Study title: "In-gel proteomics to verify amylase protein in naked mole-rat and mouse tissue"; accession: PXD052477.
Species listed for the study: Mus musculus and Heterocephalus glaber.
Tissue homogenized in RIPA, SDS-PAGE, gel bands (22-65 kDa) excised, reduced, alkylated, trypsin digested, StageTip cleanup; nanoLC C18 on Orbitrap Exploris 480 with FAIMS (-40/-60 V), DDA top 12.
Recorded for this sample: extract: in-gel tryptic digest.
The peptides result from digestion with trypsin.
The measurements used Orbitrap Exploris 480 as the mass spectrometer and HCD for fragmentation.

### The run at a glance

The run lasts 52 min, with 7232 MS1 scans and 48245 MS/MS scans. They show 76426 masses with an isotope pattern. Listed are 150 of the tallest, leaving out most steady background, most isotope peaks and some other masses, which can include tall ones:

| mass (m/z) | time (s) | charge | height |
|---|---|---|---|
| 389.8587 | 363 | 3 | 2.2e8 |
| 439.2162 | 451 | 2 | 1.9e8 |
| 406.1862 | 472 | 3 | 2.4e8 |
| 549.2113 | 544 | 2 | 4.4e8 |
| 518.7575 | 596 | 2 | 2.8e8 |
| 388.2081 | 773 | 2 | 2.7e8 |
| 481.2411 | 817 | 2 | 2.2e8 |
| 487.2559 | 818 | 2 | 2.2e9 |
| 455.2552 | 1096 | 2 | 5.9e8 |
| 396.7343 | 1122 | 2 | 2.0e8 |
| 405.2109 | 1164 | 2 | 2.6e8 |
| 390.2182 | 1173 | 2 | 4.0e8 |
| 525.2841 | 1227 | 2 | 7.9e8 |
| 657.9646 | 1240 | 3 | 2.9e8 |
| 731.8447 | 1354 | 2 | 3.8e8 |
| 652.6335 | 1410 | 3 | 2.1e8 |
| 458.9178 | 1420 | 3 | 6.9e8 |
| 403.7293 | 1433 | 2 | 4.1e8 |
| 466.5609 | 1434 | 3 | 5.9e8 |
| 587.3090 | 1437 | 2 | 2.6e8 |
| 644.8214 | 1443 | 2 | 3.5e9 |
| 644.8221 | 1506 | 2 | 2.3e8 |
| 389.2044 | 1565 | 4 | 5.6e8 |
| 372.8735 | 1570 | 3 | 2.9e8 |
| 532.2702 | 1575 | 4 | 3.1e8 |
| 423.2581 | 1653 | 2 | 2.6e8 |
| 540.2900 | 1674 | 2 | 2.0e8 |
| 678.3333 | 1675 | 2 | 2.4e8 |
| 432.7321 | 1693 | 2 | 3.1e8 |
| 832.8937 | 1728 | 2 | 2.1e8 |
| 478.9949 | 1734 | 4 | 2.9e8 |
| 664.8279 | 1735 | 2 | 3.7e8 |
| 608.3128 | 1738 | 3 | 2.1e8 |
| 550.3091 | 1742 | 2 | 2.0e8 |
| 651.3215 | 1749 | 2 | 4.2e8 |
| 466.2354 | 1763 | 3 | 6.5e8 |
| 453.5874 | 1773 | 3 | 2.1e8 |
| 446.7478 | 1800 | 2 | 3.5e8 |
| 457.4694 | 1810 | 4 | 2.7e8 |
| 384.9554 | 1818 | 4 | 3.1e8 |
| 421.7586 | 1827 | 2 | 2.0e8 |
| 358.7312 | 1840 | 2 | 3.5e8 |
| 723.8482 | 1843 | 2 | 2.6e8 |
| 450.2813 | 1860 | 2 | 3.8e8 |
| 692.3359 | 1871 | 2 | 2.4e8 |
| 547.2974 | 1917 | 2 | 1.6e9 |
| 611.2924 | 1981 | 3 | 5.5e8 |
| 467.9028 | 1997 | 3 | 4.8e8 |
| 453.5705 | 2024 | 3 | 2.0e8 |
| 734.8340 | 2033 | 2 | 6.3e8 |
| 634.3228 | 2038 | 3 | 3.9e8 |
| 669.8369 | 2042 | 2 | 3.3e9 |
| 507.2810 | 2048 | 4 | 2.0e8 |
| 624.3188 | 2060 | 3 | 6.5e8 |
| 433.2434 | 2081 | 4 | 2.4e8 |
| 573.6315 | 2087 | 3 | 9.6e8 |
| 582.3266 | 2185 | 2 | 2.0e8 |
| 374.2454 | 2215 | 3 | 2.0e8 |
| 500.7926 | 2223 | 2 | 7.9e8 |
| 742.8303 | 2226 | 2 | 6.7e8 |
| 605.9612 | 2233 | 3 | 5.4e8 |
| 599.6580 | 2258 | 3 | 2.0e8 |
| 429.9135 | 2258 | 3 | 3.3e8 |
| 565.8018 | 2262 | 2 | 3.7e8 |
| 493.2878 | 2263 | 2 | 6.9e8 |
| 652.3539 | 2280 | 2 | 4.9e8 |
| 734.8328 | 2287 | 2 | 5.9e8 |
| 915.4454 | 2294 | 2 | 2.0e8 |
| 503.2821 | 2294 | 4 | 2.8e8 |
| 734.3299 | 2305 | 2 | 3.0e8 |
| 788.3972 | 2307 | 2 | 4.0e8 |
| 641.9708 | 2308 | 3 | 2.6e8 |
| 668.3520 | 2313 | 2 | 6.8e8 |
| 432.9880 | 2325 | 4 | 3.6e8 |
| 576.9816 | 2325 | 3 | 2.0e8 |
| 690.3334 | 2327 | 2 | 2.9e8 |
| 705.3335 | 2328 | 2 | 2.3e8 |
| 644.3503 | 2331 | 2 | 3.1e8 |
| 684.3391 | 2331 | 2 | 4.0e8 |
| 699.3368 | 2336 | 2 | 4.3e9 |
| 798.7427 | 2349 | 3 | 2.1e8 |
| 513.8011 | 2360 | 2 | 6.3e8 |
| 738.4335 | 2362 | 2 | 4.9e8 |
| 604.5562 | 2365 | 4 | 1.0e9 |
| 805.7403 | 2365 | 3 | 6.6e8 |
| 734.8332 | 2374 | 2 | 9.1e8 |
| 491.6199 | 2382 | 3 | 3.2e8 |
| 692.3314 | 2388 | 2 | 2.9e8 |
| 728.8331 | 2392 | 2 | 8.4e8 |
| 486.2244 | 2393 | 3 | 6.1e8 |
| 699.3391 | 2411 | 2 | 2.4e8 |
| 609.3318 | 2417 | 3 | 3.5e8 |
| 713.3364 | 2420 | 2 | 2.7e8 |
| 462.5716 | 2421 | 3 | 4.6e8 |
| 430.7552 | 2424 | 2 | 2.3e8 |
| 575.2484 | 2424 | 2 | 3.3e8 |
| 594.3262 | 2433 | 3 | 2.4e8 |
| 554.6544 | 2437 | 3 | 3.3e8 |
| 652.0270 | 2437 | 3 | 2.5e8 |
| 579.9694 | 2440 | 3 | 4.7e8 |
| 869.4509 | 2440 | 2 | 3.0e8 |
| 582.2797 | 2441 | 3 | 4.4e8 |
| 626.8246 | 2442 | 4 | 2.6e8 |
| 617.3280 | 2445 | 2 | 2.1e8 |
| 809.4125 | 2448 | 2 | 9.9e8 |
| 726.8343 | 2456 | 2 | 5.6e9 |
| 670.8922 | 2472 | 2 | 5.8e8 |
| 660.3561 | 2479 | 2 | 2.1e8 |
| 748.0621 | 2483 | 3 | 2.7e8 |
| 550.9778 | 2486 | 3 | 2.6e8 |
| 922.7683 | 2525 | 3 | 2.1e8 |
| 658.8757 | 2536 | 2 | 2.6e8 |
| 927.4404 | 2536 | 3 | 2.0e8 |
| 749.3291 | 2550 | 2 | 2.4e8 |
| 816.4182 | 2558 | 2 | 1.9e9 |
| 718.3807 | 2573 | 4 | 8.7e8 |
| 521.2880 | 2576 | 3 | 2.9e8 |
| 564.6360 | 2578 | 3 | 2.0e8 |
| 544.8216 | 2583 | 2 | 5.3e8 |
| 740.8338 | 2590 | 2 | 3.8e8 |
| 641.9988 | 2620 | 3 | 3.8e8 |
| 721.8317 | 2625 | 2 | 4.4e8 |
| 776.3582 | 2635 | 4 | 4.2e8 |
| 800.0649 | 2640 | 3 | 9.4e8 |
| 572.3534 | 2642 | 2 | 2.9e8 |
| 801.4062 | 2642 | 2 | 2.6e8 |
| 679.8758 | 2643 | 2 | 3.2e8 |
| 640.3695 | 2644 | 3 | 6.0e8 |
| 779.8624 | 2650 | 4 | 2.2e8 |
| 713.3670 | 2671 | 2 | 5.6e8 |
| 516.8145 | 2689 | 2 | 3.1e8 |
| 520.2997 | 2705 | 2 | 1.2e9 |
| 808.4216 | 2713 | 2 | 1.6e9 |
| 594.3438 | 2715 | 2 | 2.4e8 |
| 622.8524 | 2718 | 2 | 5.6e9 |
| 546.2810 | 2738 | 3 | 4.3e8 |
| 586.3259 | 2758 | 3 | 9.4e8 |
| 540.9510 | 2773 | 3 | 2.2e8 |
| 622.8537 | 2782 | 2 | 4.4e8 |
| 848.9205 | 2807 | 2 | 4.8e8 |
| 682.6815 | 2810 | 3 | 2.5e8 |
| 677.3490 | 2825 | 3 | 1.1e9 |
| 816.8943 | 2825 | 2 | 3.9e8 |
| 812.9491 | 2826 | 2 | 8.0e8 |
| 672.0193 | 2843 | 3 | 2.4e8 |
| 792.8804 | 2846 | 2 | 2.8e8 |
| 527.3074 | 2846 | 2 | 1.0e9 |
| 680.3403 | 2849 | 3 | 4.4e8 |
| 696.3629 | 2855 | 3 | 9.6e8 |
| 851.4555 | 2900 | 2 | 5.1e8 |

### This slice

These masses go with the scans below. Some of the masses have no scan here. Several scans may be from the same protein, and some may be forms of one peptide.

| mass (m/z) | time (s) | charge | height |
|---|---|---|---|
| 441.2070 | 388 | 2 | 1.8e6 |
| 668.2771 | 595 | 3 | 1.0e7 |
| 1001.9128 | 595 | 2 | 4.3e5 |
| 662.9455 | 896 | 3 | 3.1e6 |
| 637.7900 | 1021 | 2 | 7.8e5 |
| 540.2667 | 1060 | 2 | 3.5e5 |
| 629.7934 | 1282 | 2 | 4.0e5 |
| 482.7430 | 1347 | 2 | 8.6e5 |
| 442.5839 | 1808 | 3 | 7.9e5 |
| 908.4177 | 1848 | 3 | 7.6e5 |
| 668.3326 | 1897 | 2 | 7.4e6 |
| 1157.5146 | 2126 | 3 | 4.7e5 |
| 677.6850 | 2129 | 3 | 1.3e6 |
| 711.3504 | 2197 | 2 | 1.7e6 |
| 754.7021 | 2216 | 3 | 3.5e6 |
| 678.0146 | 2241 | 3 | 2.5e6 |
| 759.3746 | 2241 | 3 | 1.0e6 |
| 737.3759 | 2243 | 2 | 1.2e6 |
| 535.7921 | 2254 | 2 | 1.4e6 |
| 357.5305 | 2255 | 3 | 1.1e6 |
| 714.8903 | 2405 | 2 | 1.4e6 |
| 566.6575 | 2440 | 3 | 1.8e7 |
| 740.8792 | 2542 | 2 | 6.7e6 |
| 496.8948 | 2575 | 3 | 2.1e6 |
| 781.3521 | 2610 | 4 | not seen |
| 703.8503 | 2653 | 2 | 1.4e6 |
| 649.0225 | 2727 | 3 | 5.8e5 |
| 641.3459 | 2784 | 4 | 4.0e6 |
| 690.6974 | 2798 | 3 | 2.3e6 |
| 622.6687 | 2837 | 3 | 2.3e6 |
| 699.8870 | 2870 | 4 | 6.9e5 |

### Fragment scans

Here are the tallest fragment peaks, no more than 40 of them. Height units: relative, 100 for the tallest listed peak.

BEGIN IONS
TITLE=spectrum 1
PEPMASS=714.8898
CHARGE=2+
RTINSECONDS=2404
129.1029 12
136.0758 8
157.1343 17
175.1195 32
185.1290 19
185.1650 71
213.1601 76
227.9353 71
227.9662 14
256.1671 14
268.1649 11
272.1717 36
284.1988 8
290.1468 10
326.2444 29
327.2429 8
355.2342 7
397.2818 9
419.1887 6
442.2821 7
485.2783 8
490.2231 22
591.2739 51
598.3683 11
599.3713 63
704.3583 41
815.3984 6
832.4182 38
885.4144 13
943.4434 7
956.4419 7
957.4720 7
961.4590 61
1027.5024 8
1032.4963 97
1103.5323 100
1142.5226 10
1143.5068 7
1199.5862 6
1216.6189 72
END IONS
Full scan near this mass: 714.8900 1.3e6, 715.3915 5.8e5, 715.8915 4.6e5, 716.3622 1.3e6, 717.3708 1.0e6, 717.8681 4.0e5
ID: LVLAAEQLTAEDR
ID confidence: 0.99
From: Angiotensinogen (Agt, A0AAX6TMC9, Heterocephalus glaber)
Fragment annotation: 175.1195 -> y1 | 290.1468 -> y2 | 419.1887 -> y3 | 490.2231 -> y4 | 591.2739 -> y5 | 704.3583 -> y6 | 832.4182 -> y7 | 961.4590 -> y8 | 1032.4963 -> y9 | 1103.5323 -> y10 | 1216.6189 -> y11 | 213.1601 -> b2 | 326.2444 -> b3 | 397.2818 -> b4 | 815.3984 -> y7-NH3 | 943.4434 -> y8-H2O | 1199.5862 -> y11-NH3 | 185.1650 -> a2 | 157.1343 -> internal-LA-CO | 185.1290 -> internal-LA | 256.1671 -> internal-LAA | 284.1988 -> internal-VLA | 355.2342 -> internal-VLAA

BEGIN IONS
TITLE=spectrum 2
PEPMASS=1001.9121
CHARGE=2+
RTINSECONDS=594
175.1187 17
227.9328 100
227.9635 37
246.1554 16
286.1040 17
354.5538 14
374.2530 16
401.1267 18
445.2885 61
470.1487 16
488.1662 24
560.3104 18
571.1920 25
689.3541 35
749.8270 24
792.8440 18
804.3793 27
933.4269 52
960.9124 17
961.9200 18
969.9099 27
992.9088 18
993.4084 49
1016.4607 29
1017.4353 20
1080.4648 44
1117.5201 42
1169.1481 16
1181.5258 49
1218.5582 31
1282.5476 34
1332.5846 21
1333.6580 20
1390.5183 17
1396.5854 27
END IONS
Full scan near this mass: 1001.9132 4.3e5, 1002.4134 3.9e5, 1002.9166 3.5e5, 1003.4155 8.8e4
ID: ESSDSTNTTM[Oxidation]EDEDAKAR
ID confidence: 0.99
From: calcium/calmodulin-dependent protein kinase (Camk2b, A0AAX6NYN8, Heterocephalus glaber)
Fragment annotation: 175.1187 -> y1 | 246.1554 -> y2 | 374.2530 -> y3 | 445.2885 -> y4 | 560.3104 -> y5 | 689.3541 -> y6 | 804.3793 -> y7 | 933.4269 -> y8 | 1080.4648 -> y9 | 1181.5258 -> y10 | 1282.5476 -> y11 | 1396.5854 -> y12 | 792.8440 -> y14^2 | 1016.4607 -> y9-CH4SO | 1218.5582 -> y11-CH4SO | 286.1040 -> b3-H2O | 401.1267 -> b4-H2O | 488.1662 -> b5-H2O | 969.9099 -> prec-CH4SO^2 | 992.9088 -> prec-H2O^2 | 993.4084 -> prec-NH3^2

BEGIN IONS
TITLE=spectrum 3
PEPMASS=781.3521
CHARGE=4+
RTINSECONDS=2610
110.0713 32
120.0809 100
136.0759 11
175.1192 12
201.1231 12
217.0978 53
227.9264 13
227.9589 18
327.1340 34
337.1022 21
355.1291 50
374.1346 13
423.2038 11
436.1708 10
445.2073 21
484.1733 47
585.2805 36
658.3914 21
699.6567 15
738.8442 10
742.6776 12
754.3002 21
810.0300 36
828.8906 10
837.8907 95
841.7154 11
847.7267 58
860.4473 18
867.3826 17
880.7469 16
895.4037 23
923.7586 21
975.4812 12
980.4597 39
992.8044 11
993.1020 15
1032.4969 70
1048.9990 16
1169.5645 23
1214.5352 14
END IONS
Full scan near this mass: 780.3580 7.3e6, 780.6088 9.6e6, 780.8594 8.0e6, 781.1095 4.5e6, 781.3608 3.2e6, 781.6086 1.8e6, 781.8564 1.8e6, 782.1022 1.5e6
ID: unassigned

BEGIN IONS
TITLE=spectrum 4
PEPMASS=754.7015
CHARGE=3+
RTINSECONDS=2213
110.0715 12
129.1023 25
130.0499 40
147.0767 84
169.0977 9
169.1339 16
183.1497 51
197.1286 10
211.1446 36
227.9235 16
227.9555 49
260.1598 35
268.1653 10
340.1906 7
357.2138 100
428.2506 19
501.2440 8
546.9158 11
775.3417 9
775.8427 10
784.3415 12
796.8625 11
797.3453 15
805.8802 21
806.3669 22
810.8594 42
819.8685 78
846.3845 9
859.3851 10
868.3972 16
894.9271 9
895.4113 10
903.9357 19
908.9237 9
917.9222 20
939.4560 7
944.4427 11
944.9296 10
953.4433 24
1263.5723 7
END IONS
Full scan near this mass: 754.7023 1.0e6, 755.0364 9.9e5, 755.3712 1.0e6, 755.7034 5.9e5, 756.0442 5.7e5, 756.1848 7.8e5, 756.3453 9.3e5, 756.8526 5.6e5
ID: EGKWQNVHFHC[Carbamidomethyl]SGAPVAPLQ
ID confidence: 0.90
From: calcium/calmodulin-dependent protein kinase (Camk2b, A0AAX6NYN8, Heterocephalus glaber)
Fragment annotation: 147.0767 -> y1 | 260.1598 -> y2 | 357.2138 -> y3 | 428.2506 -> y4 | 501.2440 -> b4 | 784.3415 -> b13^2 | 819.8685 -> b14^2 | 868.3972 -> b15^2 | 917.9222 -> b16^2 | 953.4433 -> b17^2 | 130.0499 -> y1-NH3 | 340.1906 -> y3-NH3 | 775.3417 -> b13-H2O^2 | 775.8427 -> b13-NH3^2 | 810.8594 -> b14-H2O^2 | 859.3851 -> b15-H2O^2 | 908.9237 -> b16-H2O^2 | 944.4427 -> b17-H2O^2 | 944.9296 -> b17-NH3^2 | 169.0977 -> internal-AP | 169.1339 -> internal-PV-CO | 183.1497 -> internal-PL-CO | 197.1286 -> internal-PV | 211.1446 -> internal-PL | 268.1653 -> internal-APV | 110.0715 -> imm H

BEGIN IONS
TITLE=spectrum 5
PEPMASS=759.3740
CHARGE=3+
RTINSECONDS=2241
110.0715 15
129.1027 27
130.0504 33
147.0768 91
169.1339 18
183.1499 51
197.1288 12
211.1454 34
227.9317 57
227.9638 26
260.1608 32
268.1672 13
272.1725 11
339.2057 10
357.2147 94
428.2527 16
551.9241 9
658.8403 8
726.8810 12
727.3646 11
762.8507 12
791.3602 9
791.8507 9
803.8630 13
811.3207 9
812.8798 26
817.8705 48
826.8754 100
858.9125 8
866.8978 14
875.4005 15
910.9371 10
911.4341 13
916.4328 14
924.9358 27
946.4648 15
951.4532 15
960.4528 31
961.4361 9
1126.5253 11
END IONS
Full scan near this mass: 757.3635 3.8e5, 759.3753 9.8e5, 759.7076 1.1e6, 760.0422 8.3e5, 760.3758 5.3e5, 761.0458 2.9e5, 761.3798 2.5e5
ID: EGKWQNVHFHC[Propionamide]SGAPVAPLQ
ID confidence: 0.30
From: calcium/calmodulin-dependent protein kinase (Camk2b, A0AAX6NYN8, Heterocephalus glaber), if the peptide is right
Fragment annotation: 147.0768 -> y1 | 260.1608 -> y2 | 357.2147 -> y3 | 428.2527 -> y4 | 762.8507 -> b12^2 | 791.3602 -> b13^2 | 826.8754 -> b14^2 | 875.4005 -> b15^2 | 924.9358 -> b16^2 | 960.4528 -> b17^2 | 130.0504 -> y1-NH3 | 339.2057 -> y3-H2O | 817.8705 -> b14-H2O^2 | 866.8978 -> b15-NH3^2 | 916.4328 -> b16-NH3^2 | 951.4532 -> b17-H2O^2 | 169.1339 -> internal-PV-CO | 183.1499 -> internal-PL-CO | 197.1288 -> internal-PV | 211.1454 -> internal-PL | 268.1672 -> internal-APV | 110.0715 -> imm H

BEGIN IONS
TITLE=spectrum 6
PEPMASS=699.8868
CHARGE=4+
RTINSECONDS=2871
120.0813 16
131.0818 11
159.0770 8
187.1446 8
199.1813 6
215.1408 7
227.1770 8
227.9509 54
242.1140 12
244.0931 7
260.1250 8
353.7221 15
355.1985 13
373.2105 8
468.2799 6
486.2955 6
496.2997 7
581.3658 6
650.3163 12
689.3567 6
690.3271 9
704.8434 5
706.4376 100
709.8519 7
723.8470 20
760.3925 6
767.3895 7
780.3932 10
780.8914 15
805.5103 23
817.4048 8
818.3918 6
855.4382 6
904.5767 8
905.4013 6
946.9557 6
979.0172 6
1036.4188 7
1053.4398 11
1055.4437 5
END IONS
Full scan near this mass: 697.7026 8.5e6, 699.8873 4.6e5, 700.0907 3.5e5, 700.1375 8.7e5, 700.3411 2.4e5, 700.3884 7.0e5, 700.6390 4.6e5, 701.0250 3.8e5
ID: SATLLLIQPHC[Carbamidomethyl]TSNLDQVVPLALHR
ID confidence: 0.90
From: Angiotensinogen (Agt, A0AAX6TMC9, Heterocephalus glaber)
Fragment annotation: 496.2997 -> y4 | 706.4376 -> y6 | 353.7221 -> y6^2 | 805.5103 -> y7 | 904.5767 -> y8 | 979.0172 -> y17^2 | 159.0770 -> b2 | 260.1250 -> b3 | 373.2105 -> b4 | 486.2955 -> b5 | 242.1140 -> b3-H2O | 355.1985 -> b4-H2O | 468.2799 -> b5-H2O | 581.3658 -> b6-H2O | 760.3925 -> b14-NH3^2 | 131.0818 -> a2 | 187.1446 -> internal-TL-CO | 199.1813 -> internal-LL-CO | 215.1408 -> internal-TL | 227.1770 -> internal-LL | 244.0931 -> internal-DQ

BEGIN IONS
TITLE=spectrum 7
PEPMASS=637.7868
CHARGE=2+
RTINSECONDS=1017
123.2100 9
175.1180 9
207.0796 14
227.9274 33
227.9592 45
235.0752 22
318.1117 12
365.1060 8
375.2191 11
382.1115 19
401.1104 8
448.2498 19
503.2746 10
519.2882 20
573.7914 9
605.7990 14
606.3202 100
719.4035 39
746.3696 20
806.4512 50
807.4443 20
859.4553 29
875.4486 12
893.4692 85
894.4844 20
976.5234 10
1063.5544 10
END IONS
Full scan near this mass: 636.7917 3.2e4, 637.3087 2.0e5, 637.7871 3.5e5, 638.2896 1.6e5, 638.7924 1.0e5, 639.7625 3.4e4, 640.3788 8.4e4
ID: M[Oxidation]SM[Oxidation]SSISAATTR
ID confidence: 0.90
From: Serine/threonine-protein kinase 32C (Stk32c, A0AAX6NWU2, Heterocephalus glaber)
Fragment annotation: 175.1180 -> y1 | 448.2498 -> y4 | 519.2882 -> y5 | 606.3202 -> y6 | 719.4035 -> y7 | 893.4692 -> y9 | 235.0752 -> b2 | 382.1115 -> b3 | 875.4486 -> y9-H2O | 318.1117 -> b3-CH4SO | 207.0796 -> a2

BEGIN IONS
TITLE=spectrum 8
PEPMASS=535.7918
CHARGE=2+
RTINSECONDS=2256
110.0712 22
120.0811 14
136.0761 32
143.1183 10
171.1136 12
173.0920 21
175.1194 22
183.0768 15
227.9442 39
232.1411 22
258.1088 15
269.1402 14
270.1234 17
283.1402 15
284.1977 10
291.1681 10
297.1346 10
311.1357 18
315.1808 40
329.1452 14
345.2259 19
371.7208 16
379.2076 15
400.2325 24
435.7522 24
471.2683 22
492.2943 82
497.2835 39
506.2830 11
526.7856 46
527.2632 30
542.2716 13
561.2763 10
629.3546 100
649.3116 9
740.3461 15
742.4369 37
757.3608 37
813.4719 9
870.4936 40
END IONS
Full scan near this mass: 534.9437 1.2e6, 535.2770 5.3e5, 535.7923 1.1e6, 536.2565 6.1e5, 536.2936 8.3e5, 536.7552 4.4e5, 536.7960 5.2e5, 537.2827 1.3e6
ID: EAGALHFLGR
ID confidence: 0.99
From: Angiotensinogen (Agt, A0AAX6TMC9, Heterocephalus glaber)
Fragment annotation: 175.1194 -> y1 | 232.1411 -> y2 | 345.2259 -> y3 | 492.2943 -> y4 | 629.3546 -> y5 | 315.1808 -> y5^2 | 742.4369 -> y6 | 371.7208 -> y6^2 | 813.4719 -> y7 | 870.4936 -> y8 | 435.7522 -> y8^2 | 471.2683 -> y9^2 | 258.1088 -> b3 | 329.1452 -> b4 | 183.0768 -> b2-H2O | 311.1357 -> b4-H2O | 561.2763 -> b6-H2O | 173.0920 -> a2 | 526.7856 -> prec-H2O^2 | 143.1183 -> internal-LG-CO | 171.1136 -> internal-LG | 379.2076 -> internal-GALH | 110.0712 -> imm H | 120.0811 -> imm F

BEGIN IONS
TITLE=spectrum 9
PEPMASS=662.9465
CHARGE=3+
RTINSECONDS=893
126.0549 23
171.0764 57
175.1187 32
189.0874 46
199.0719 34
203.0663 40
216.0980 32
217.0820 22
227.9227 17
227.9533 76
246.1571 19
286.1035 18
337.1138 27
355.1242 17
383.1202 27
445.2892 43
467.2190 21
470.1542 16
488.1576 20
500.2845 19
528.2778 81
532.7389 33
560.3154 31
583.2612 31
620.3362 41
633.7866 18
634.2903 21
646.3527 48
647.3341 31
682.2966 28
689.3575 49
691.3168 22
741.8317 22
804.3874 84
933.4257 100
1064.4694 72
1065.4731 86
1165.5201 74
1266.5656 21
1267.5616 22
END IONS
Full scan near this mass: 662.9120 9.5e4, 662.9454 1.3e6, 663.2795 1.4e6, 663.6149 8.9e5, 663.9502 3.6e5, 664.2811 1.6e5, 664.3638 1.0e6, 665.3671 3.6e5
Compared with scan 2, this peptide measures about 15.99 Da lighter. The peaks in common include scan 2's y1, y2, y4, y5, y6, y7 and y8. Moved by the same mass: scan 2's y9 to 1064.4694, y10 to 1165.5201, y11 to 1266.5656.
ID: ESSDSTNTTMEDEDAKAR
ID confidence: 0.99
From: calcium/calmodulin-dependent protein kinase (Camk2b, A0AAX6NYN8, Heterocephalus glaber)
Fragment annotation: 175.1187 -> y1 | 246.1571 -> y2 | 445.2892 -> y4 | 560.3154 -> y5 | 689.3575 -> y6 | 804.3874 -> y7 | 933.4257 -> y8 | 467.2190 -> y8^2 | 1064.4694 -> y9 | 532.7389 -> y9^2 | 1165.5201 -> y10 | 583.2612 -> y10^2 | 1266.5656 -> y11 | 633.7866 -> y11^2 | 217.0820 -> b2 | 682.2966 -> y12-NH3^2 | 199.0719 -> b2-H2O | 286.1035 -> b3-H2O | 488.1576 -> b5-H2O | 189.0874 -> a2 | 203.0663 -> internal-SD | 216.0980 -> internal-TN | 634.2903 -> y11^2+i | 1065.4731 -> y9+i | 1267.5616 -> y11+i

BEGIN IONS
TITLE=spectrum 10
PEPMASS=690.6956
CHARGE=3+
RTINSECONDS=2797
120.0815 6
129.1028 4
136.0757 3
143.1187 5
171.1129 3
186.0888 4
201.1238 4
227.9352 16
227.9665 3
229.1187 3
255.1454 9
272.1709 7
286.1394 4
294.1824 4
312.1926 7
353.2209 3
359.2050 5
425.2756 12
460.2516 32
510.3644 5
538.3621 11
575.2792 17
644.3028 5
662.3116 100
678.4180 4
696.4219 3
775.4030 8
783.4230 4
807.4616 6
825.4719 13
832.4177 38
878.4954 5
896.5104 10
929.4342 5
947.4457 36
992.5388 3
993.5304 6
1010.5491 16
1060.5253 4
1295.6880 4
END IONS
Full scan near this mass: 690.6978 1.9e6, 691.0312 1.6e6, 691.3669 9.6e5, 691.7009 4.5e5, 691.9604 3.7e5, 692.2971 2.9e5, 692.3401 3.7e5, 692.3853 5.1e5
ID: LPTLLGTEANLDGISDTSPR
ID confidence: 0.99
From: Angiotensinogen (Agt, A0AAX6TMC9, Heterocephalus glaber)
Fragment annotation: 272.1709 -> y2 | 359.2050 -> y3 | 460.2516 -> y4 | 575.2792 -> y5 | 662.3116 -> y6 | 775.4030 -> y7 | 832.4177 -> y8 | 947.4457 -> y9 | 1060.5253 -> y10 | 312.1926 -> b3 | 425.2756 -> b4 | 538.3621 -> b5 | 825.4719 -> b8 | 896.5104 -> b9 | 1010.5491 -> b10 | 1295.6880 -> b13 | 255.1454 -> y2-NH3 | 644.3028 -> y6-H2O | 929.4342 -> y9-H2O | 294.1824 -> b3-H2O | 678.4180 -> b7-H2O | 807.4616 -> b8-H2O | 878.4954 -> b9-H2O | 992.5388 -> b10-H2O | 993.5304 -> b10-NH3 | 510.3644 -> a5 | 143.1187 -> internal-LG-CO | 171.1129 -> internal-LG | 186.0888 -> internal-AN | 201.1238 -> internal-IS | 229.1187 -> internal-LD | 286.1394 -> internal-LDG

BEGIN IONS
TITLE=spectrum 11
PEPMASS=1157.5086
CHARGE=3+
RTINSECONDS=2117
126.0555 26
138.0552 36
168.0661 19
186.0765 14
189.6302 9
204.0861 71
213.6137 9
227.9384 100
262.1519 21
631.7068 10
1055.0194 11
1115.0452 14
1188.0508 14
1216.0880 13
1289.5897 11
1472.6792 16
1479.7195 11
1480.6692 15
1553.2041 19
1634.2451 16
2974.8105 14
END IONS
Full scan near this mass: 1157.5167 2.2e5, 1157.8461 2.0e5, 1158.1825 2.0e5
ID: not identified

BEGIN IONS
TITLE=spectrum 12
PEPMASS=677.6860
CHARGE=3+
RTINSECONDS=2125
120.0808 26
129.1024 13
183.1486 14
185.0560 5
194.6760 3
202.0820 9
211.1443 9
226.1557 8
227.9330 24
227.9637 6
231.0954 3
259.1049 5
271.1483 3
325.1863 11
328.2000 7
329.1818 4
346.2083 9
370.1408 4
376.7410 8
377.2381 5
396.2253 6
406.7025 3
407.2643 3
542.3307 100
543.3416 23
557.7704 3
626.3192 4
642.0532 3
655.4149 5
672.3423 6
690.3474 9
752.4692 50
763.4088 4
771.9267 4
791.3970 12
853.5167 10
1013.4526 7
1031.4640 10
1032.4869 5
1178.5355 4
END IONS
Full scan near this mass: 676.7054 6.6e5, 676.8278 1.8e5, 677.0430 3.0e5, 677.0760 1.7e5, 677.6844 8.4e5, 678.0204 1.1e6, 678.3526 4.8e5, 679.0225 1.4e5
ID: SNGETPKESTFTPIPVQAK
ID confidence: 0.99
From: Angiotensinogen (Agt, A0AAX6TMC9, Heterocephalus glaber)
Fragment annotation: 346.2083 -> y3 | 542.3307 -> y5 | 655.4149 -> y6 | 752.4692 -> y7 | 376.7410 -> y7^2 | 853.5167 -> y8 | 771.9267 -> y14^2 | 202.0820 -> b2 | 259.1049 -> b3 | 1031.4640 -> b10 | 1178.5355 -> b11 | 129.1024 -> y1-H2O | 328.2000 -> y3-H2O | 329.1818 -> y3-NH3 | 763.4088 -> y14-NH3^2 | 185.0560 -> b2-NH3 | 370.1408 -> b4-H2O | 1013.4526 -> b10-H2O | 183.1486 -> internal-PI-CO | 211.1443 -> internal-PI | 226.1557 -> internal-PK | 325.1863 -> internal-PVQ | 396.2253 -> internal-PVQA | 407.2643 -> internal-PIPV | 690.3474 -> internal-PKESTF | 120.0808 -> imm F

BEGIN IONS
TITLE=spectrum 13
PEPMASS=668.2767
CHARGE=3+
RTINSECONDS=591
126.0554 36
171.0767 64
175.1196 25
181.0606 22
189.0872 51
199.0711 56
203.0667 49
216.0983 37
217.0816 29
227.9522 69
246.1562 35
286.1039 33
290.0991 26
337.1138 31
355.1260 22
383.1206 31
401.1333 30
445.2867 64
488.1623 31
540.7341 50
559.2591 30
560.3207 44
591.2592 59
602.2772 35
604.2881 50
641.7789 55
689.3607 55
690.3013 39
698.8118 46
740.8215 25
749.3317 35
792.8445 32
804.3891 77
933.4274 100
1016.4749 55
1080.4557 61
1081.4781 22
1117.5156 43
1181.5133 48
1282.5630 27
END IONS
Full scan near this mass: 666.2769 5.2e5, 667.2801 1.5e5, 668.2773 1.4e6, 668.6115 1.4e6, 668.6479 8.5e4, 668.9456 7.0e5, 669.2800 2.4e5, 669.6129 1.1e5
The same neutral mass as scan 2, in a different charge state and at about the same time. Recurring here: that scan's y5, y6, y7, y8, y9, y10, y11 and y14^2.
ID: ESSDSTNTTM[Oxidation]EDEDAKAR
ID confidence: 0.99
From: calcium/calmodulin-dependent protein kinase (Camk2b, A0AAX6NYN8, Heterocephalus glaber)
Fragment annotation: 175.1196 -> y1 | 246.1562 -> y2 | 445.2867 -> y4 | 560.3207 -> y5 | 689.3607 -> y6 | 804.3891 -> y7 | 933.4274 -> y8 | 1080.4557 -> y9 | 540.7341 -> y9^2 | 1181.5133 -> y10 | 591.2592 -> y10^2 | 1282.5630 -> y11 | 641.7789 -> y11^2 | 698.8118 -> y12^2 | 749.3317 -> y13^2 | 792.8445 -> y14^2 | 217.0816 -> b2 | 1117.5156 -> y10-CH4SO | 559.2591 -> y10-CH4SO^2 | 690.3013 -> y12-NH3^2 | 740.8215 -> y13-NH3^2 | 199.0711 -> b2-H2O | 286.1039 -> b3-H2O | 401.1333 -> b4-H2O | 488.1623 -> b5-H2O | 189.0872 -> a2 | 203.0667 -> internal-SD | 216.0983 -> internal-TN | 290.0991 -> internal-SSD

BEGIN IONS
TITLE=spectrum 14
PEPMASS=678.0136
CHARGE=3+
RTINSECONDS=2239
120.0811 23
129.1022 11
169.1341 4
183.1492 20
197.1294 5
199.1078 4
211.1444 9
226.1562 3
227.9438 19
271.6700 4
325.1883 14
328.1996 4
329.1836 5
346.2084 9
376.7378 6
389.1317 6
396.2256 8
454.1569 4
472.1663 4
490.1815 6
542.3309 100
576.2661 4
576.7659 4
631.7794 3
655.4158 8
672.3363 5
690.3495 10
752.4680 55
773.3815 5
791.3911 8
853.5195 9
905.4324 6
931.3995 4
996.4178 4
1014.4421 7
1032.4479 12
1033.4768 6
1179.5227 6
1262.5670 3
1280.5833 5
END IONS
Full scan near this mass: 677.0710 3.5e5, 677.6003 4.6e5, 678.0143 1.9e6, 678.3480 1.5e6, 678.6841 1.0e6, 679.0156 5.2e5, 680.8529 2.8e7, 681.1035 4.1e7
Relative to scan 12, the neutral mass is about 0.98 Da heavier. Recurring here: that scan's y3, y5, y6, y7, y7^2 and y8. Shifted by that mass: that scan's b10 to 1032.4479, b11 to 1179.5227.
ID: SN[Deamidated]GETPKESTFTPIPVQAK
ID confidence: 0.95
From: Angiotensinogen (Agt, A0AAX6TMC9, Heterocephalus glaber)
Fragment annotation: 346.2084 -> y3 | 542.3309 -> y5 | 271.6700 -> y5^2 | 655.4158 -> y6 | 752.4680 -> y7 | 376.7378 -> y7^2 | 853.5195 -> y8 | 389.1317 -> b4 | 490.1815 -> b5 | 931.3995 -> b9 | 1032.4479 -> b10 | 1179.5227 -> b11 | 1280.5833 -> b12 | 129.1022 -> y1-H2O | 328.1996 -> y3-H2O | 329.1836 -> y3-NH3 | 472.1663 -> b5-H2O | 1014.4421 -> b10-H2O | 1262.5670 -> b12-H2O | 631.7794 -> b12-H2O^2 | 672.3363 -> prec-NH3^3 | 169.1341 -> internal-PV-CO | 183.1492 -> internal-PI-CO | 197.1294 -> internal-PV | 199.1078 -> internal-TP | 211.1444 -> internal-PI | 226.1562 -> internal-PK | 325.1883 -> internal-PVQ | 396.2256 -> internal-PVQA | 690.3495 -> internal-PKESTF | 120.0811 -> imm F

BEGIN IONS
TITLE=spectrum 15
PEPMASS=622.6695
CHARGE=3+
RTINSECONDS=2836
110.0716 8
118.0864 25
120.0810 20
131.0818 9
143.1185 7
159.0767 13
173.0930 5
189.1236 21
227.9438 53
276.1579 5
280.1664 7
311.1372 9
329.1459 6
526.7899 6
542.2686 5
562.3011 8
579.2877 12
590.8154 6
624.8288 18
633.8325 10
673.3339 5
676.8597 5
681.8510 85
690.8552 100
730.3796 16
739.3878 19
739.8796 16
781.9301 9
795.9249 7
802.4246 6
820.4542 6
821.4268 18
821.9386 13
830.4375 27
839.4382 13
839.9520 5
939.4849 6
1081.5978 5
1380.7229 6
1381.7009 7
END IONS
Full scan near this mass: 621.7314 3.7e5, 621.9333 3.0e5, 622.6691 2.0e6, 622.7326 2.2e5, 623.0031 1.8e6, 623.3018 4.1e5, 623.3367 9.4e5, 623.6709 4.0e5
ID: EAGALHFLGRVDNPLSAV
ID confidence: 0.99
From: Angiotensinogen (Agt, A0AAX6TMC9, Heterocephalus glaber)
Fragment annotation: 118.0864 -> y1 | 189.1236 -> y2 | 276.1579 -> y3 | 329.1459 -> b4 | 579.2877 -> b6 | 839.4382 -> b8 | 526.7899 -> b10^2 | 633.8325 -> b12^2 | 1380.7229 -> b13 | 690.8552 -> b13^2 | 739.3878 -> b14^2 | 795.9249 -> b15^2 | 562.3011 -> y11-NH3^2 | 311.1372 -> b4-H2O | 821.4268 -> b8-H2O | 624.8288 -> b12-H2O^2 | 681.8510 -> b13-H2O^2 | 730.3796 -> b14-H2O^2 | 830.4375 -> b16-H2O^2 | 173.0930 -> a2 | 131.0818 -> internal-SA-CO | 159.0767 -> internal-SA | 110.0716 -> imm H | 120.0810 -> imm F

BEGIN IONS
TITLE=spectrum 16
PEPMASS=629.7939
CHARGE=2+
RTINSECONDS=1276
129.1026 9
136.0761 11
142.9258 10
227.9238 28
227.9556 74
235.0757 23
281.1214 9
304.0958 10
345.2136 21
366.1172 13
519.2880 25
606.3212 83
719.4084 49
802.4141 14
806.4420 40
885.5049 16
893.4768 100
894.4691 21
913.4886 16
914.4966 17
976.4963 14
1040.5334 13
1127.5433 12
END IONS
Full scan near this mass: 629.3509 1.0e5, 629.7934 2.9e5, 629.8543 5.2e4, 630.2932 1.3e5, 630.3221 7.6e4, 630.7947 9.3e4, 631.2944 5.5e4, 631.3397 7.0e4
Against scan 7, this peptide measures about 15.99 Da lighter. Recurring here: that scan's b2, y5, y6, y7 and y9. Shifted by that mass: that scan's b3 to 366.1172.
ID: M[Oxidation]SMSSISAATTR
ID confidence: 0.70
Could also be: MSM[Oxidation]SSISAATTR - 0.25
From: Serine/threonine-protein kinase 32C (Stk32c, A0AAX6NWU2, Heterocephalus glaber)
Fragment annotation, taking the likeliest candidate: 519.2880 -> y5 | 606.3212 -> y6 | 719.4084 -> y7 | 806.4420 -> y8 | 893.4768 -> y9 | 235.0757 -> b2 | 366.1172 -> b3

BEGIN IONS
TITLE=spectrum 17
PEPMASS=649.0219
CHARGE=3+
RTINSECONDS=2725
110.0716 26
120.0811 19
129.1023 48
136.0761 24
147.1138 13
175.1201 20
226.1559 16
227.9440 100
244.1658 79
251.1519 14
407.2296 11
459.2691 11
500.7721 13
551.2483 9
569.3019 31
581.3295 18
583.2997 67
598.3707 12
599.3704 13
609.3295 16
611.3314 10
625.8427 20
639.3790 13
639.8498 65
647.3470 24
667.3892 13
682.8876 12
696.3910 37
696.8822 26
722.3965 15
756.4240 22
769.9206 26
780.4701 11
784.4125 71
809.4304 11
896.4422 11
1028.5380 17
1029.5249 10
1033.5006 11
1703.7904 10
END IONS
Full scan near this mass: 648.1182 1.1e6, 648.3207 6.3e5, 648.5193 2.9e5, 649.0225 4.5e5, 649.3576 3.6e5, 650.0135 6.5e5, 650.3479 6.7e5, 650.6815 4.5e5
ID: DRVYIHPFHLLFYPK
ID confidence: 0.99
From: Angiotensinogen (Agt, A0AAX6TMC9, Heterocephalus glaber)
Fragment annotation: 147.1138 -> y1 | 244.1658 -> y2 | 407.2296 -> y3 | 667.3892 -> y5 | 780.4701 -> y6 | 459.2691 -> y7^2 | 581.3295 -> y9^2 | 647.3470 -> b5 | 784.4125 -> b6 | 1028.5380 -> b8 | 583.2997 -> b9^2 | 639.8498 -> b10^2 | 696.3910 -> b11^2 | 769.9206 -> b12^2 | 129.1023 -> y1-H2O | 226.1559 -> y2-H2O | 756.4240 -> a6 | 251.1519 -> internal-IH | 110.0716 -> imm H | 120.0811 -> imm F | 136.0761 -> imm Y

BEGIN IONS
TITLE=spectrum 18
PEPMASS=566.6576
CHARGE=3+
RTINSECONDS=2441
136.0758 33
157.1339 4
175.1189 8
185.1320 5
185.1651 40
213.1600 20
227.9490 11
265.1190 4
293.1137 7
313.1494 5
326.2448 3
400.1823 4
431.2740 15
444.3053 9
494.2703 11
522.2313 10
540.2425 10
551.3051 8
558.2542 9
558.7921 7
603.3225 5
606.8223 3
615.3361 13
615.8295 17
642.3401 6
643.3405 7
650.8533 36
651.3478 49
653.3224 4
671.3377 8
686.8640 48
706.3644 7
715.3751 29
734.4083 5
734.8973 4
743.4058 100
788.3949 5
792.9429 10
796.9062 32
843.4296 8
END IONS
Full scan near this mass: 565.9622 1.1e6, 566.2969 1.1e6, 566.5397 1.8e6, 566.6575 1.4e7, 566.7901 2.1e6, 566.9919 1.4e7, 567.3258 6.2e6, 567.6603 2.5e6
Relative to scan 1, the neutral mass is about 269.19 Da heavier. The peaks in common include that scan's b2, b3 and y1.
ID: LVLAAEQLTAEDRLR
ID confidence: 0.99
From: Angiotensinogen (Agt, A0AAX6TMC9, Heterocephalus glaber)
Fragment annotation: 175.1189 -> y1 | 444.3053 -> y3 | 551.3051 -> y9^2 | 615.8295 -> y10^2 | 651.3478 -> y11^2 | 686.8640 -> y12^2 | 743.4058 -> y13^2 | 792.9429 -> y14^2 | 213.1600 -> b2 | 326.2448 -> b3 | 843.4296 -> y7-NH3 | 606.8223 -> y10-H2O^2 | 642.3401 -> y11-H2O^2 | 734.4083 -> y13-H2O^2 | 734.8973 -> y13-NH3^2 | 185.1651 -> a2 | 400.1823 -> internal-AAEQ

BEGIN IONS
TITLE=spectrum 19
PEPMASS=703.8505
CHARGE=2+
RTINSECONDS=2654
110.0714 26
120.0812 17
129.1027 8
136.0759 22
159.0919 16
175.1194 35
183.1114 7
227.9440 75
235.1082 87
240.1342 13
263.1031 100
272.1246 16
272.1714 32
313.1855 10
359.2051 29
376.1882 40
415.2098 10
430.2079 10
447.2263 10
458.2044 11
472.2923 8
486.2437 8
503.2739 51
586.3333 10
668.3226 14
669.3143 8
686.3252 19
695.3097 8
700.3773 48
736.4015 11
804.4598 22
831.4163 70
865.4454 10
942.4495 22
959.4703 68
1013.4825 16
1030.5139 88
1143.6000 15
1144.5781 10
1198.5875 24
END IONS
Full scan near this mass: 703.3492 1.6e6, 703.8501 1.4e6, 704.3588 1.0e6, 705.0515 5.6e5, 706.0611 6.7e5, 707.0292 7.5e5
ID: DFLAQMNNLSPR at M+1
ID confidence: 0.99
From: Angiotensinogen (Agt, A0AAX6TMC9, Heterocephalus glaber)
Fragment annotation: 175.1194 -> y1 | 272.1714 -> y2 | 359.2051 -> y3 | 472.2923 -> y4 | 586.3333 -> y5 | 700.3773 -> y6 | 831.4163 -> y7 | 959.4703 -> y8 | 1030.5139 -> y9 | 1143.6000 -> y10 | 263.1031 -> b2 | 376.1882 -> b3 | 447.2263 -> b4 | 942.4495 -> y8-NH3 | 1013.4825 -> y9-NH3 | 235.1082 -> a2 | 313.1855 -> internal-LAQ | 120.0812 -> imm F

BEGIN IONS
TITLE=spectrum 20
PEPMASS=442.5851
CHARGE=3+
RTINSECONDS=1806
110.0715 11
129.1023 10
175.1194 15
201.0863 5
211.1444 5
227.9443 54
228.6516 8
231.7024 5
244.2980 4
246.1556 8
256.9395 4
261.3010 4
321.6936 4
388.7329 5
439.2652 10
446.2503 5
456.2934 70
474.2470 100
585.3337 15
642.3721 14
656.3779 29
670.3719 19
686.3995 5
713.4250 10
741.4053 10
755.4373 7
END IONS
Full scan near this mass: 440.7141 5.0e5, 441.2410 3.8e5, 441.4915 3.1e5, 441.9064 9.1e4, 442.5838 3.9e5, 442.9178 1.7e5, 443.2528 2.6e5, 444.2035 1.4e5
ID: RYPGPVAEPLAR
ID confidence: 0.99
From: Voltage-dependent P/Q-type calcium channel subunit alpha (Cacna1a, A0AAX6SBJ3, Heterocephalus glaber)
Fragment annotation: 175.1194 -> y1 | 246.1556 -> y2 | 456.2934 -> y4 | 228.6516 -> y4^2 | 585.3337 -> y5 | 656.3779 -> y6 | 755.4373 -> y7 | 474.2470 -> b4 | 670.3719 -> b6 | 741.4053 -> b7 | 439.2652 -> y4-NH3 | 446.2503 -> y9-H2O^2 | 642.3721 -> a6 | 201.0863 -> internal-AE | 211.1444 -> internal-PL

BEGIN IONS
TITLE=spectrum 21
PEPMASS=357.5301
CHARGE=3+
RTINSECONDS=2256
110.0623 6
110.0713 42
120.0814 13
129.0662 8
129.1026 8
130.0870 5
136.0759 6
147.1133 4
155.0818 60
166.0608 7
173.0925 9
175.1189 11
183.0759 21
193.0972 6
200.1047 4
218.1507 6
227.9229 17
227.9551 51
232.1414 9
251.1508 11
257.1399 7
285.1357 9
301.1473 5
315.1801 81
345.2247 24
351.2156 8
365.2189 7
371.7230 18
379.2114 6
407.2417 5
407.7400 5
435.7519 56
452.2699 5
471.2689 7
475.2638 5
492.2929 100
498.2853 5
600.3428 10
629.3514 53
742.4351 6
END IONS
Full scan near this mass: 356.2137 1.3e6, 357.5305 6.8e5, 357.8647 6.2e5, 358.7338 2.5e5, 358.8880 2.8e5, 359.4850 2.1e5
Same neutral mass as scan 8, in a different charge state and at about the same time. Shared peaks include that scan's y3, y4, y5, y5^2, y6, y6^2, y8^2 and y9^2.
ID: EAGALHFLGR
ID confidence: 0.99
From: Angiotensinogen (Agt, A0AAX6TMC9, Heterocephalus glaber)
Fragment annotation: 175.1189 -> y1 | 232.1414 -> y2 | 345.2247 -> y3 | 492.2929 -> y4 | 629.3514 -> y5 | 315.1801 -> y5^2 | 742.4351 -> y6 | 371.7230 -> y6^2 | 407.2417 -> y7^2 | 435.7519 -> y8^2 | 471.2689 -> y9^2 | 475.2638 -> y4-NH3 | 183.0759 -> b2-H2O | 173.0925 -> a2 | 129.0662 -> internal-AG | 200.1047 -> internal-AGA | 251.1508 -> internal-LH | 257.1399 -> internal-HF-CO | 285.1357 -> internal-HF | 379.2114 -> internal-GALH | 110.0713 -> imm H | 120.0814 -> imm F | 407.7400 -> y7^2+i

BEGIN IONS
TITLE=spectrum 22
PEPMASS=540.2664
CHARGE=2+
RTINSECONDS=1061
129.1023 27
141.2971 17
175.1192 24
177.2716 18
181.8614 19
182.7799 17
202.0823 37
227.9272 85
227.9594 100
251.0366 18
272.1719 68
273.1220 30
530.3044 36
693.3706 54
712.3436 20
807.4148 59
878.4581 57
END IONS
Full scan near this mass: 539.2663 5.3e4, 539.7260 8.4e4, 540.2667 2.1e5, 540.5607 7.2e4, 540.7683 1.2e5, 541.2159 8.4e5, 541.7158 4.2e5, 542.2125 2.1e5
ID: SNANYNLQR
ID confidence: 0.99
From: Spectrin beta chain, non-erythrocytic 4 isoform X1 (Sptbn4, A0AAX6SER1, Heterocephalus glaber)
Fragment annotation: 175.1192 -> y1 | 530.3044 -> y4 | 693.3706 -> y5 | 807.4148 -> y6 | 878.4581 -> y7 | 202.0823 -> b2 | 273.1220 -> b3

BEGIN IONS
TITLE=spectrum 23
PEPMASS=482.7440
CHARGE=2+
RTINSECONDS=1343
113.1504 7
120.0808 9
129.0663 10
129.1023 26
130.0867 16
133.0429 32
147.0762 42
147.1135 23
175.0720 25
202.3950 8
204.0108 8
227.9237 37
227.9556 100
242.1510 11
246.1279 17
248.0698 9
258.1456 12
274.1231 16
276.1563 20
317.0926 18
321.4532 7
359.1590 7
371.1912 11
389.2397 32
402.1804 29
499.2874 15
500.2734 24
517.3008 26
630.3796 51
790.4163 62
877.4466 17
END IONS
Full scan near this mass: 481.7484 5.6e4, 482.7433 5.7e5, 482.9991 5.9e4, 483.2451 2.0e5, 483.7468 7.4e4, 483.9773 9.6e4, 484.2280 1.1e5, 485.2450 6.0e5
ID: SSC[Carbamidomethyl]IQLEK
ID confidence: 0.99
From: Angiotensinogen (Agt, A0AAX6TMC9, Heterocephalus glaber)
Fragment annotation: 147.1135 -> y1 | 276.1563 -> y2 | 389.2397 -> y3 | 517.3008 -> y4 | 630.3796 -> y5 | 790.4163 -> y6 | 877.4466 -> y7 | 175.0720 -> b2 | 129.1023 -> y1-H2O | 130.0867 -> y1-NH3 | 258.1456 -> y2-H2O | 499.2874 -> y4-H2O | 500.2734 -> y4-NH3 | 317.0926 -> b3-H2O | 147.0762 -> a2 | 242.1510 -> internal-IQ | 246.1279 -> internal-C[Carbamidomethyl]I-CO | 248.0698 -> internal-SC[Carbamidomethyl] | 274.1231 -> internal-C[Carbamidomethyl]I | 371.1912 -> internal-QLE | 402.1804 -> internal-C[Carbamidomethyl]IQ | 133.0429 -> imm C(cam)

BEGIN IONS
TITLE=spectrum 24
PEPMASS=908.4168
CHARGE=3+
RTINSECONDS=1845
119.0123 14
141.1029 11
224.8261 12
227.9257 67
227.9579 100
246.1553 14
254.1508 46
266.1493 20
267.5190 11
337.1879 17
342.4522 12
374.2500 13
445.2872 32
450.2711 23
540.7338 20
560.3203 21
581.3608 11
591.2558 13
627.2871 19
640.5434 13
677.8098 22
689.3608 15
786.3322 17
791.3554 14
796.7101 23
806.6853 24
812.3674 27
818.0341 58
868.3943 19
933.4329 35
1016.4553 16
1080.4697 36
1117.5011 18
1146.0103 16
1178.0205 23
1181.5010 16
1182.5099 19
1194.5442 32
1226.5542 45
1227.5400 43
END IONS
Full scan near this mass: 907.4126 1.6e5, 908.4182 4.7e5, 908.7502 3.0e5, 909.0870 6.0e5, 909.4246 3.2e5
Compared with scan 2, this peptide measures about 720.42 Da heavier. Recurring here: scan 2's y2, y3, y4, y5, y6, y8, y9 and y10.
ID: GTLPPAALESSDSTNTTM[Oxidation]EDEDAKAR
ID confidence: 0.90
From: calcium/calmodulin-dependent protein kinase (Camk2b, A0AAX6NYN8, Heterocephalus glaber)
Fragment annotation: 246.1553 -> y2 | 374.2500 -> y3 | 445.2872 -> y4 | 560.3203 -> y5 | 689.3608 -> y6 | 933.4329 -> y8 | 1080.4697 -> y9 | 540.7338 -> y9^2 | 1181.5010 -> y10 | 591.2558 -> y10^2 | 1178.0205 -> y22^2 | 1226.5542 -> y23^2 | 818.0341 -> y23^3 | 1146.0103 -> y22-CH4SO^2 | 1194.5442 -> y23-CH4SO^2 | 254.1508 -> b3-H2O | 266.1493 -> internal-PPA | 337.1879 -> internal-PPAA | 450.2711 -> internal-PPAAL | 1182.5099 -> y10+i

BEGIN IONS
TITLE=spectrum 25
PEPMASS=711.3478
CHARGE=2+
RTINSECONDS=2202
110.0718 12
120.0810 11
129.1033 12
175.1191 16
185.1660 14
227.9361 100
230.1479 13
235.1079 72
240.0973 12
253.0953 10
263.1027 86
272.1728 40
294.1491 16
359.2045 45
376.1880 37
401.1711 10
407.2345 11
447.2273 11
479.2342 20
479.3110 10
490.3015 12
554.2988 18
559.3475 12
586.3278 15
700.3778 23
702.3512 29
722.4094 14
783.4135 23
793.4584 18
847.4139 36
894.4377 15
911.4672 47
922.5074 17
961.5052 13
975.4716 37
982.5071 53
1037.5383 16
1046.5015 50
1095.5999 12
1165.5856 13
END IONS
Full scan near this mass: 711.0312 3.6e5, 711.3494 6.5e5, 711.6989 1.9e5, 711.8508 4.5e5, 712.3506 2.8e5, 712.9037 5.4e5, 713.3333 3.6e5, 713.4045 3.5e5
ID: DFLAQM[Oxidation]NNLSPR
ID confidence: 0.99
From: Angiotensinogen (Agt, A0AAX6TMC9, Heterocephalus glaber)
Fragment annotation: 175.1191 -> y1 | 272.1728 -> y2 | 359.2045 -> y3 | 586.3278 -> y5 | 700.3778 -> y6 | 847.4139 -> y7 | 975.4716 -> y8 | 1046.5015 -> y9 | 263.1027 -> b2 | 376.1880 -> b3 | 447.2273 -> b4 | 783.4135 -> y7-CH4SO | 911.4672 -> y8-CH4SO | 479.2342 -> y8-H2O^2 | 982.5071 -> y9-CH4SO | 1095.5999 -> y10-CH4SO | 235.1079 -> a2 | 702.3512 -> prec-H2O^2 | 120.0810 -> imm F

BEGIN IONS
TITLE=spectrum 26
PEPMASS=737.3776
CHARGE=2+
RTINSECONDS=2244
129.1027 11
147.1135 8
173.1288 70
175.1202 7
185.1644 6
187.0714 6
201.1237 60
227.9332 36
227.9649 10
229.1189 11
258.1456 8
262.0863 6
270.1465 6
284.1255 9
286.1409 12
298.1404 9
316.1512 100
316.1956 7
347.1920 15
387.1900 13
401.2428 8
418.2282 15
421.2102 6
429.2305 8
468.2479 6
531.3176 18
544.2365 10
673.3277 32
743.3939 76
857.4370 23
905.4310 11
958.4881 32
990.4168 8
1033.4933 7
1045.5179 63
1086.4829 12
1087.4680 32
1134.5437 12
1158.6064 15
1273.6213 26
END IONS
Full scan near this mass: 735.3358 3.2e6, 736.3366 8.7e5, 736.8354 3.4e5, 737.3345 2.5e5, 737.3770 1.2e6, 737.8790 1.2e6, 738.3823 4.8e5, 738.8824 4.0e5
ID: SLDLSTNPDLAAEK
ID confidence: 0.99
From: Angiotensinogen (Agt, A0AAX6TMC9, Heterocephalus glaber)
Fragment annotation: 147.1135 -> y1 | 347.1920 -> y3 | 418.2282 -> y4 | 531.3176 -> y5 | 743.3939 -> y7 | 857.4370 -> y8 | 958.4881 -> y9 | 1045.5179 -> y10 | 1158.6064 -> y11 | 1273.6213 -> y12 | 201.1237 -> b2 | 316.1512 -> b3 | 429.2305 -> b4 | 129.1027 -> y1-H2O | 258.1456 -> y2-H2O | 298.1404 -> b3-H2O | 173.1288 -> a2 | 401.2428 -> a4 | 229.1189 -> internal-LD | 468.2479 -> internal-PDLAA

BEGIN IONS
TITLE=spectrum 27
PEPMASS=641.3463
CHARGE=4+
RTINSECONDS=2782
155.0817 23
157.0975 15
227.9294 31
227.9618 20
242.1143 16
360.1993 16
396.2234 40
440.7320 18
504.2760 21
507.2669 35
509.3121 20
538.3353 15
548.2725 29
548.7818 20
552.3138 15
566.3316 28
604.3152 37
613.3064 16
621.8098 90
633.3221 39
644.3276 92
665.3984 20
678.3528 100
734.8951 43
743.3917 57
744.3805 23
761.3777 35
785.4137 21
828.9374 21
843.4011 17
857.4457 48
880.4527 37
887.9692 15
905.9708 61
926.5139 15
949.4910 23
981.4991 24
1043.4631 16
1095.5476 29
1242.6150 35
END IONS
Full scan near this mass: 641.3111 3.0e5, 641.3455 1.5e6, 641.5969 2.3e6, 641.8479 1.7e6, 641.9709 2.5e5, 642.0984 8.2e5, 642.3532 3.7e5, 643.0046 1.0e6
ID: IGGPLAGVSPGSTLLFNTHVHFQGR
ID confidence: 0.99
From: Angiotensinogen (Agt, A0AAX6TMC9, Heterocephalus glaber)
Fragment annotation: 360.1993 -> y3 | 507.2669 -> y4 | 644.3276 -> y5 | 743.3917 -> y6 | 880.4527 -> y7 | 440.7320 -> y7^2 | 981.4991 -> y8 | 1095.5476 -> y9 | 548.2725 -> y9^2 | 1242.6150 -> y10 | 621.8098 -> y10^2 | 678.3528 -> y11^2 | 734.8951 -> y12^2 | 785.4137 -> y13^2 | 828.9374 -> y14^2 | 857.4457 -> y15^2 | 905.9708 -> y16^2 | 604.3152 -> y16^3 | 949.4910 -> y17^2 | 633.3221 -> y17^3 | 509.3121 -> b6 | 566.3316 -> b7 | 665.3984 -> b8 | 613.3064 -> y10-NH3^2 | 538.3353 -> a7 | 155.0817 -> internal-GP | 157.0975 -> internal-GV | 242.1143 -> internal-SPG

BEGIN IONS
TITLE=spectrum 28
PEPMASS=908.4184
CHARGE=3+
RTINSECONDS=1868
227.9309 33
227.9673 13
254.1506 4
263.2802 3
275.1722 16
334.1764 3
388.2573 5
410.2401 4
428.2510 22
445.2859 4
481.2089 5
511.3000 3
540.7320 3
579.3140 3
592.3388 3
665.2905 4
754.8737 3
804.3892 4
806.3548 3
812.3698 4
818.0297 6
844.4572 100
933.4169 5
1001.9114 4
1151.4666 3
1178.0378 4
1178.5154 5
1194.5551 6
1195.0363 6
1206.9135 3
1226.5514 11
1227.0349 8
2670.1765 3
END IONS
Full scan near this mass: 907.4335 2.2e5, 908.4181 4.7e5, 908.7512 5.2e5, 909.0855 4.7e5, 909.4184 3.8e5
Same precursor as scan 24 and at about the same time. Shared peaks include scan 24's y4, y8, y9^2, y22^2, y23^2 and y23^3.
ID: GTLPPAALESSDSTNTTM[Oxidation]EDEDAKAR
ID confidence: 0.90
From: calcium/calmodulin-dependent protein kinase (Camk2b, A0AAX6NYN8, Heterocephalus glaber)
Fragment annotation: 445.2859 -> y4 | 804.3892 -> y7 | 933.4169 -> y8 | 540.7320 -> y9^2 | 1001.9114 -> y18^2 | 1178.0378 -> y22^2 | 1226.5514 -> y23^2 | 818.0297 -> y23^3 | 254.1506 -> b3-H2O

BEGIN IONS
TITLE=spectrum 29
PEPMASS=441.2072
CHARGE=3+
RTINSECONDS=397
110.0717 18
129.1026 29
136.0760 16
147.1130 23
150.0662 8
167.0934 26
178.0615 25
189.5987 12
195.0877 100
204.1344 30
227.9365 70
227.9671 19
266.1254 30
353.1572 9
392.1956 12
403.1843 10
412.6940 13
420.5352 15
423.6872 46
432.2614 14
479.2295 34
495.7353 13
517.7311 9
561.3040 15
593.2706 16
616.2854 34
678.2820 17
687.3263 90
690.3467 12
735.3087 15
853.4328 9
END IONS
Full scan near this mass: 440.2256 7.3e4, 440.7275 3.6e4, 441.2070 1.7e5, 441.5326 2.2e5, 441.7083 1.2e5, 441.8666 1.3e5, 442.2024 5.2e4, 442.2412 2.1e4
ID: unidentified

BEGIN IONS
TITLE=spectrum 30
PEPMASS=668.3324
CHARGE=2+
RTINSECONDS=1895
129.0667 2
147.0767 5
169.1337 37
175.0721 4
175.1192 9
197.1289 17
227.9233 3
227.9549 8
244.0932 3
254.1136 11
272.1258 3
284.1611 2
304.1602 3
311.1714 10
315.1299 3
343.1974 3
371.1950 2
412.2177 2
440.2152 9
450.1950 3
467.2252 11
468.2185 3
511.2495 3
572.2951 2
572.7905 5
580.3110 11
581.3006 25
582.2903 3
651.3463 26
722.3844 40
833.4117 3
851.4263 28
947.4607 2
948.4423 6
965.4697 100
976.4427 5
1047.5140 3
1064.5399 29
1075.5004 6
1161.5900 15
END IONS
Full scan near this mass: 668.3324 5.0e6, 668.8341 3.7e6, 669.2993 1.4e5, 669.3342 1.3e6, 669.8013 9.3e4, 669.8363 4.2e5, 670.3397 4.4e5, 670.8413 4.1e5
ID: SSPVNEAALYER
ID confidence: 0.99
From: Angiotensinogen (Agt, A0AAX6TMC9, Heterocephalus glaber)
Fragment annotation: 175.1192 -> y1 | 304.1602 -> y2 | 467.2252 -> y3 | 580.3110 -> y4 | 651.3463 -> y5 | 722.3844 -> y6 | 851.4263 -> y7 | 965.4697 -> y8 | 1064.5399 -> y9 | 1161.5900 -> y10 | 581.3006 -> y10^2 | 175.0721 -> b2 | 272.1258 -> b3 | 371.1950 -> b4 | 450.1950 -> y3-NH3 | 833.4117 -> y7-H2O | 947.4607 -> y8-H2O | 948.4423 -> y8-NH3 | 1047.5140 -> y9-NH3 | 572.2951 -> y10-H2O^2 | 572.7905 -> y10-NH3^2 | 254.1136 -> b3-H2O | 147.0767 -> a2 | 343.1974 -> a4 | 169.1337 -> internal-PV-CO | 197.1289 -> internal-PV | 244.0932 -> internal-NE | 284.1611 -> internal-SPV | 311.1714 -> internal-PVN | 315.1299 -> internal-NEA | 440.2152 -> internal-PVNE | 511.2495 -> internal-PVNEA | 582.2903 -> internal-PVNEAA

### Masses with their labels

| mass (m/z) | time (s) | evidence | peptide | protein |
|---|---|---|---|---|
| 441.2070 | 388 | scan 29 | unassigned | - |
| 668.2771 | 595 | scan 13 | ESSDSTNTTM[Oxidation]EDEDAKAR | Camk2b |
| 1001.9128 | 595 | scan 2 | ESSDSTNTTM[Oxidation]EDEDAKAR | Camk2b |
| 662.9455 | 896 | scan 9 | ESSDSTNTTMEDEDAKAR | Camk2b |
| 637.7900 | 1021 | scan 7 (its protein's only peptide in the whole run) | M[Oxidation]SM[Oxidation]SSISAATTR | Stk32c (rests on one peptide) |
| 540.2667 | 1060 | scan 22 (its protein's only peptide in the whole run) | SNANYNLQR | Sptbn4 (rests on one peptide) |
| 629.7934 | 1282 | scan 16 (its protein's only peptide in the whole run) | M[Oxidation]SMSSISAATTR (site uncertain) | Stk32c (rests on one peptide) |
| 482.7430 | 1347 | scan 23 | SSC[Carbamidomethyl]IQLEK | Agt |
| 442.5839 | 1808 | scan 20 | RYPGPVAEPLAR | Cacna1a |
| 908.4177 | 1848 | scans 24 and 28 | GTLPPAALESSDSTNTTM[Oxidation]EDEDAKAR | Camk2b |
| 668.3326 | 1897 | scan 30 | SSPVNEAALYER | Agt |
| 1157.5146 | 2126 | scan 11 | unassigned | - |
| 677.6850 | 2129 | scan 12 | SNGETPKESTFTPIPVQAK | Agt |
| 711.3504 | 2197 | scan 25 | DFLAQM[Oxidation]NNLSPR | Agt |
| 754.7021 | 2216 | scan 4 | EGKWQNVHFHC[Carbamidomethyl]SGAPVAPLQ | Camk2b |
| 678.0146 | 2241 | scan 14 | SN[Deamidated]GETPKESTFTPIPVQAK | Agt |
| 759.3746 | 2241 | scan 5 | EGKWQNVHFHC[Propionamide]SGAPVAPLQ (only a guess) | Camk2b, if the peptide is right |
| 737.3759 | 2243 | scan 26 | SLDLSTNPDLAAEK | Agt |
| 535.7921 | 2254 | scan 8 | EAGALHFLGR | Agt |
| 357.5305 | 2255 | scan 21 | EAGALHFLGR | Agt |
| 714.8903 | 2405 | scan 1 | LVLAAEQLTAEDR | Agt |
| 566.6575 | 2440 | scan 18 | LVLAAEQLTAEDRLR | Agt |
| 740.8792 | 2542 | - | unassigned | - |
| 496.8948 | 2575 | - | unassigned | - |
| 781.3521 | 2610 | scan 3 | unassigned | - |
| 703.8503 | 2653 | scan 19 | DFLAQMNNLSPR at M+1 | Agt |
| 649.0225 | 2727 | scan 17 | DRVYIHPFHLLFYPK | Agt |
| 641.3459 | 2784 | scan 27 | IGGPLAGVSPGSTLLFNTHVHFQGR | Agt |
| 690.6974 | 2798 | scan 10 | LPTLLGTEANLDGISDTSPR | Agt |
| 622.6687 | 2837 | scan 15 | EAGALHFLGRVDNPLSAV | Agt |
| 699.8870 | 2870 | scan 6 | SATLLLIQPHC[Carbamidomethyl]TSNLDQVVPLALHR | Agt |

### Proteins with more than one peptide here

- Scans 1, 6, 8, 10, 12, 14, 15, 17, 18, 19, 21, 23, 25, 26, 27 and 30: 13 peptides of Angiotensinogen (Agt, A0AAX6TMC9, Heterocephalus glaber). These scans cover residues 62-130, 265-278, 291-315, 367-403, 429-448 and 497-514 of its 514 residues.
- Scans 2, 4, 9, 13, 24 and 28: 3 peptides of calcium/calmodulin-dependent protein kinase (Camk2b, A0AAX6NYN8, Heterocephalus glaber). These scans cover residues 370-395 and 508-527 of its 527 residues. Scan 5 may belong here too.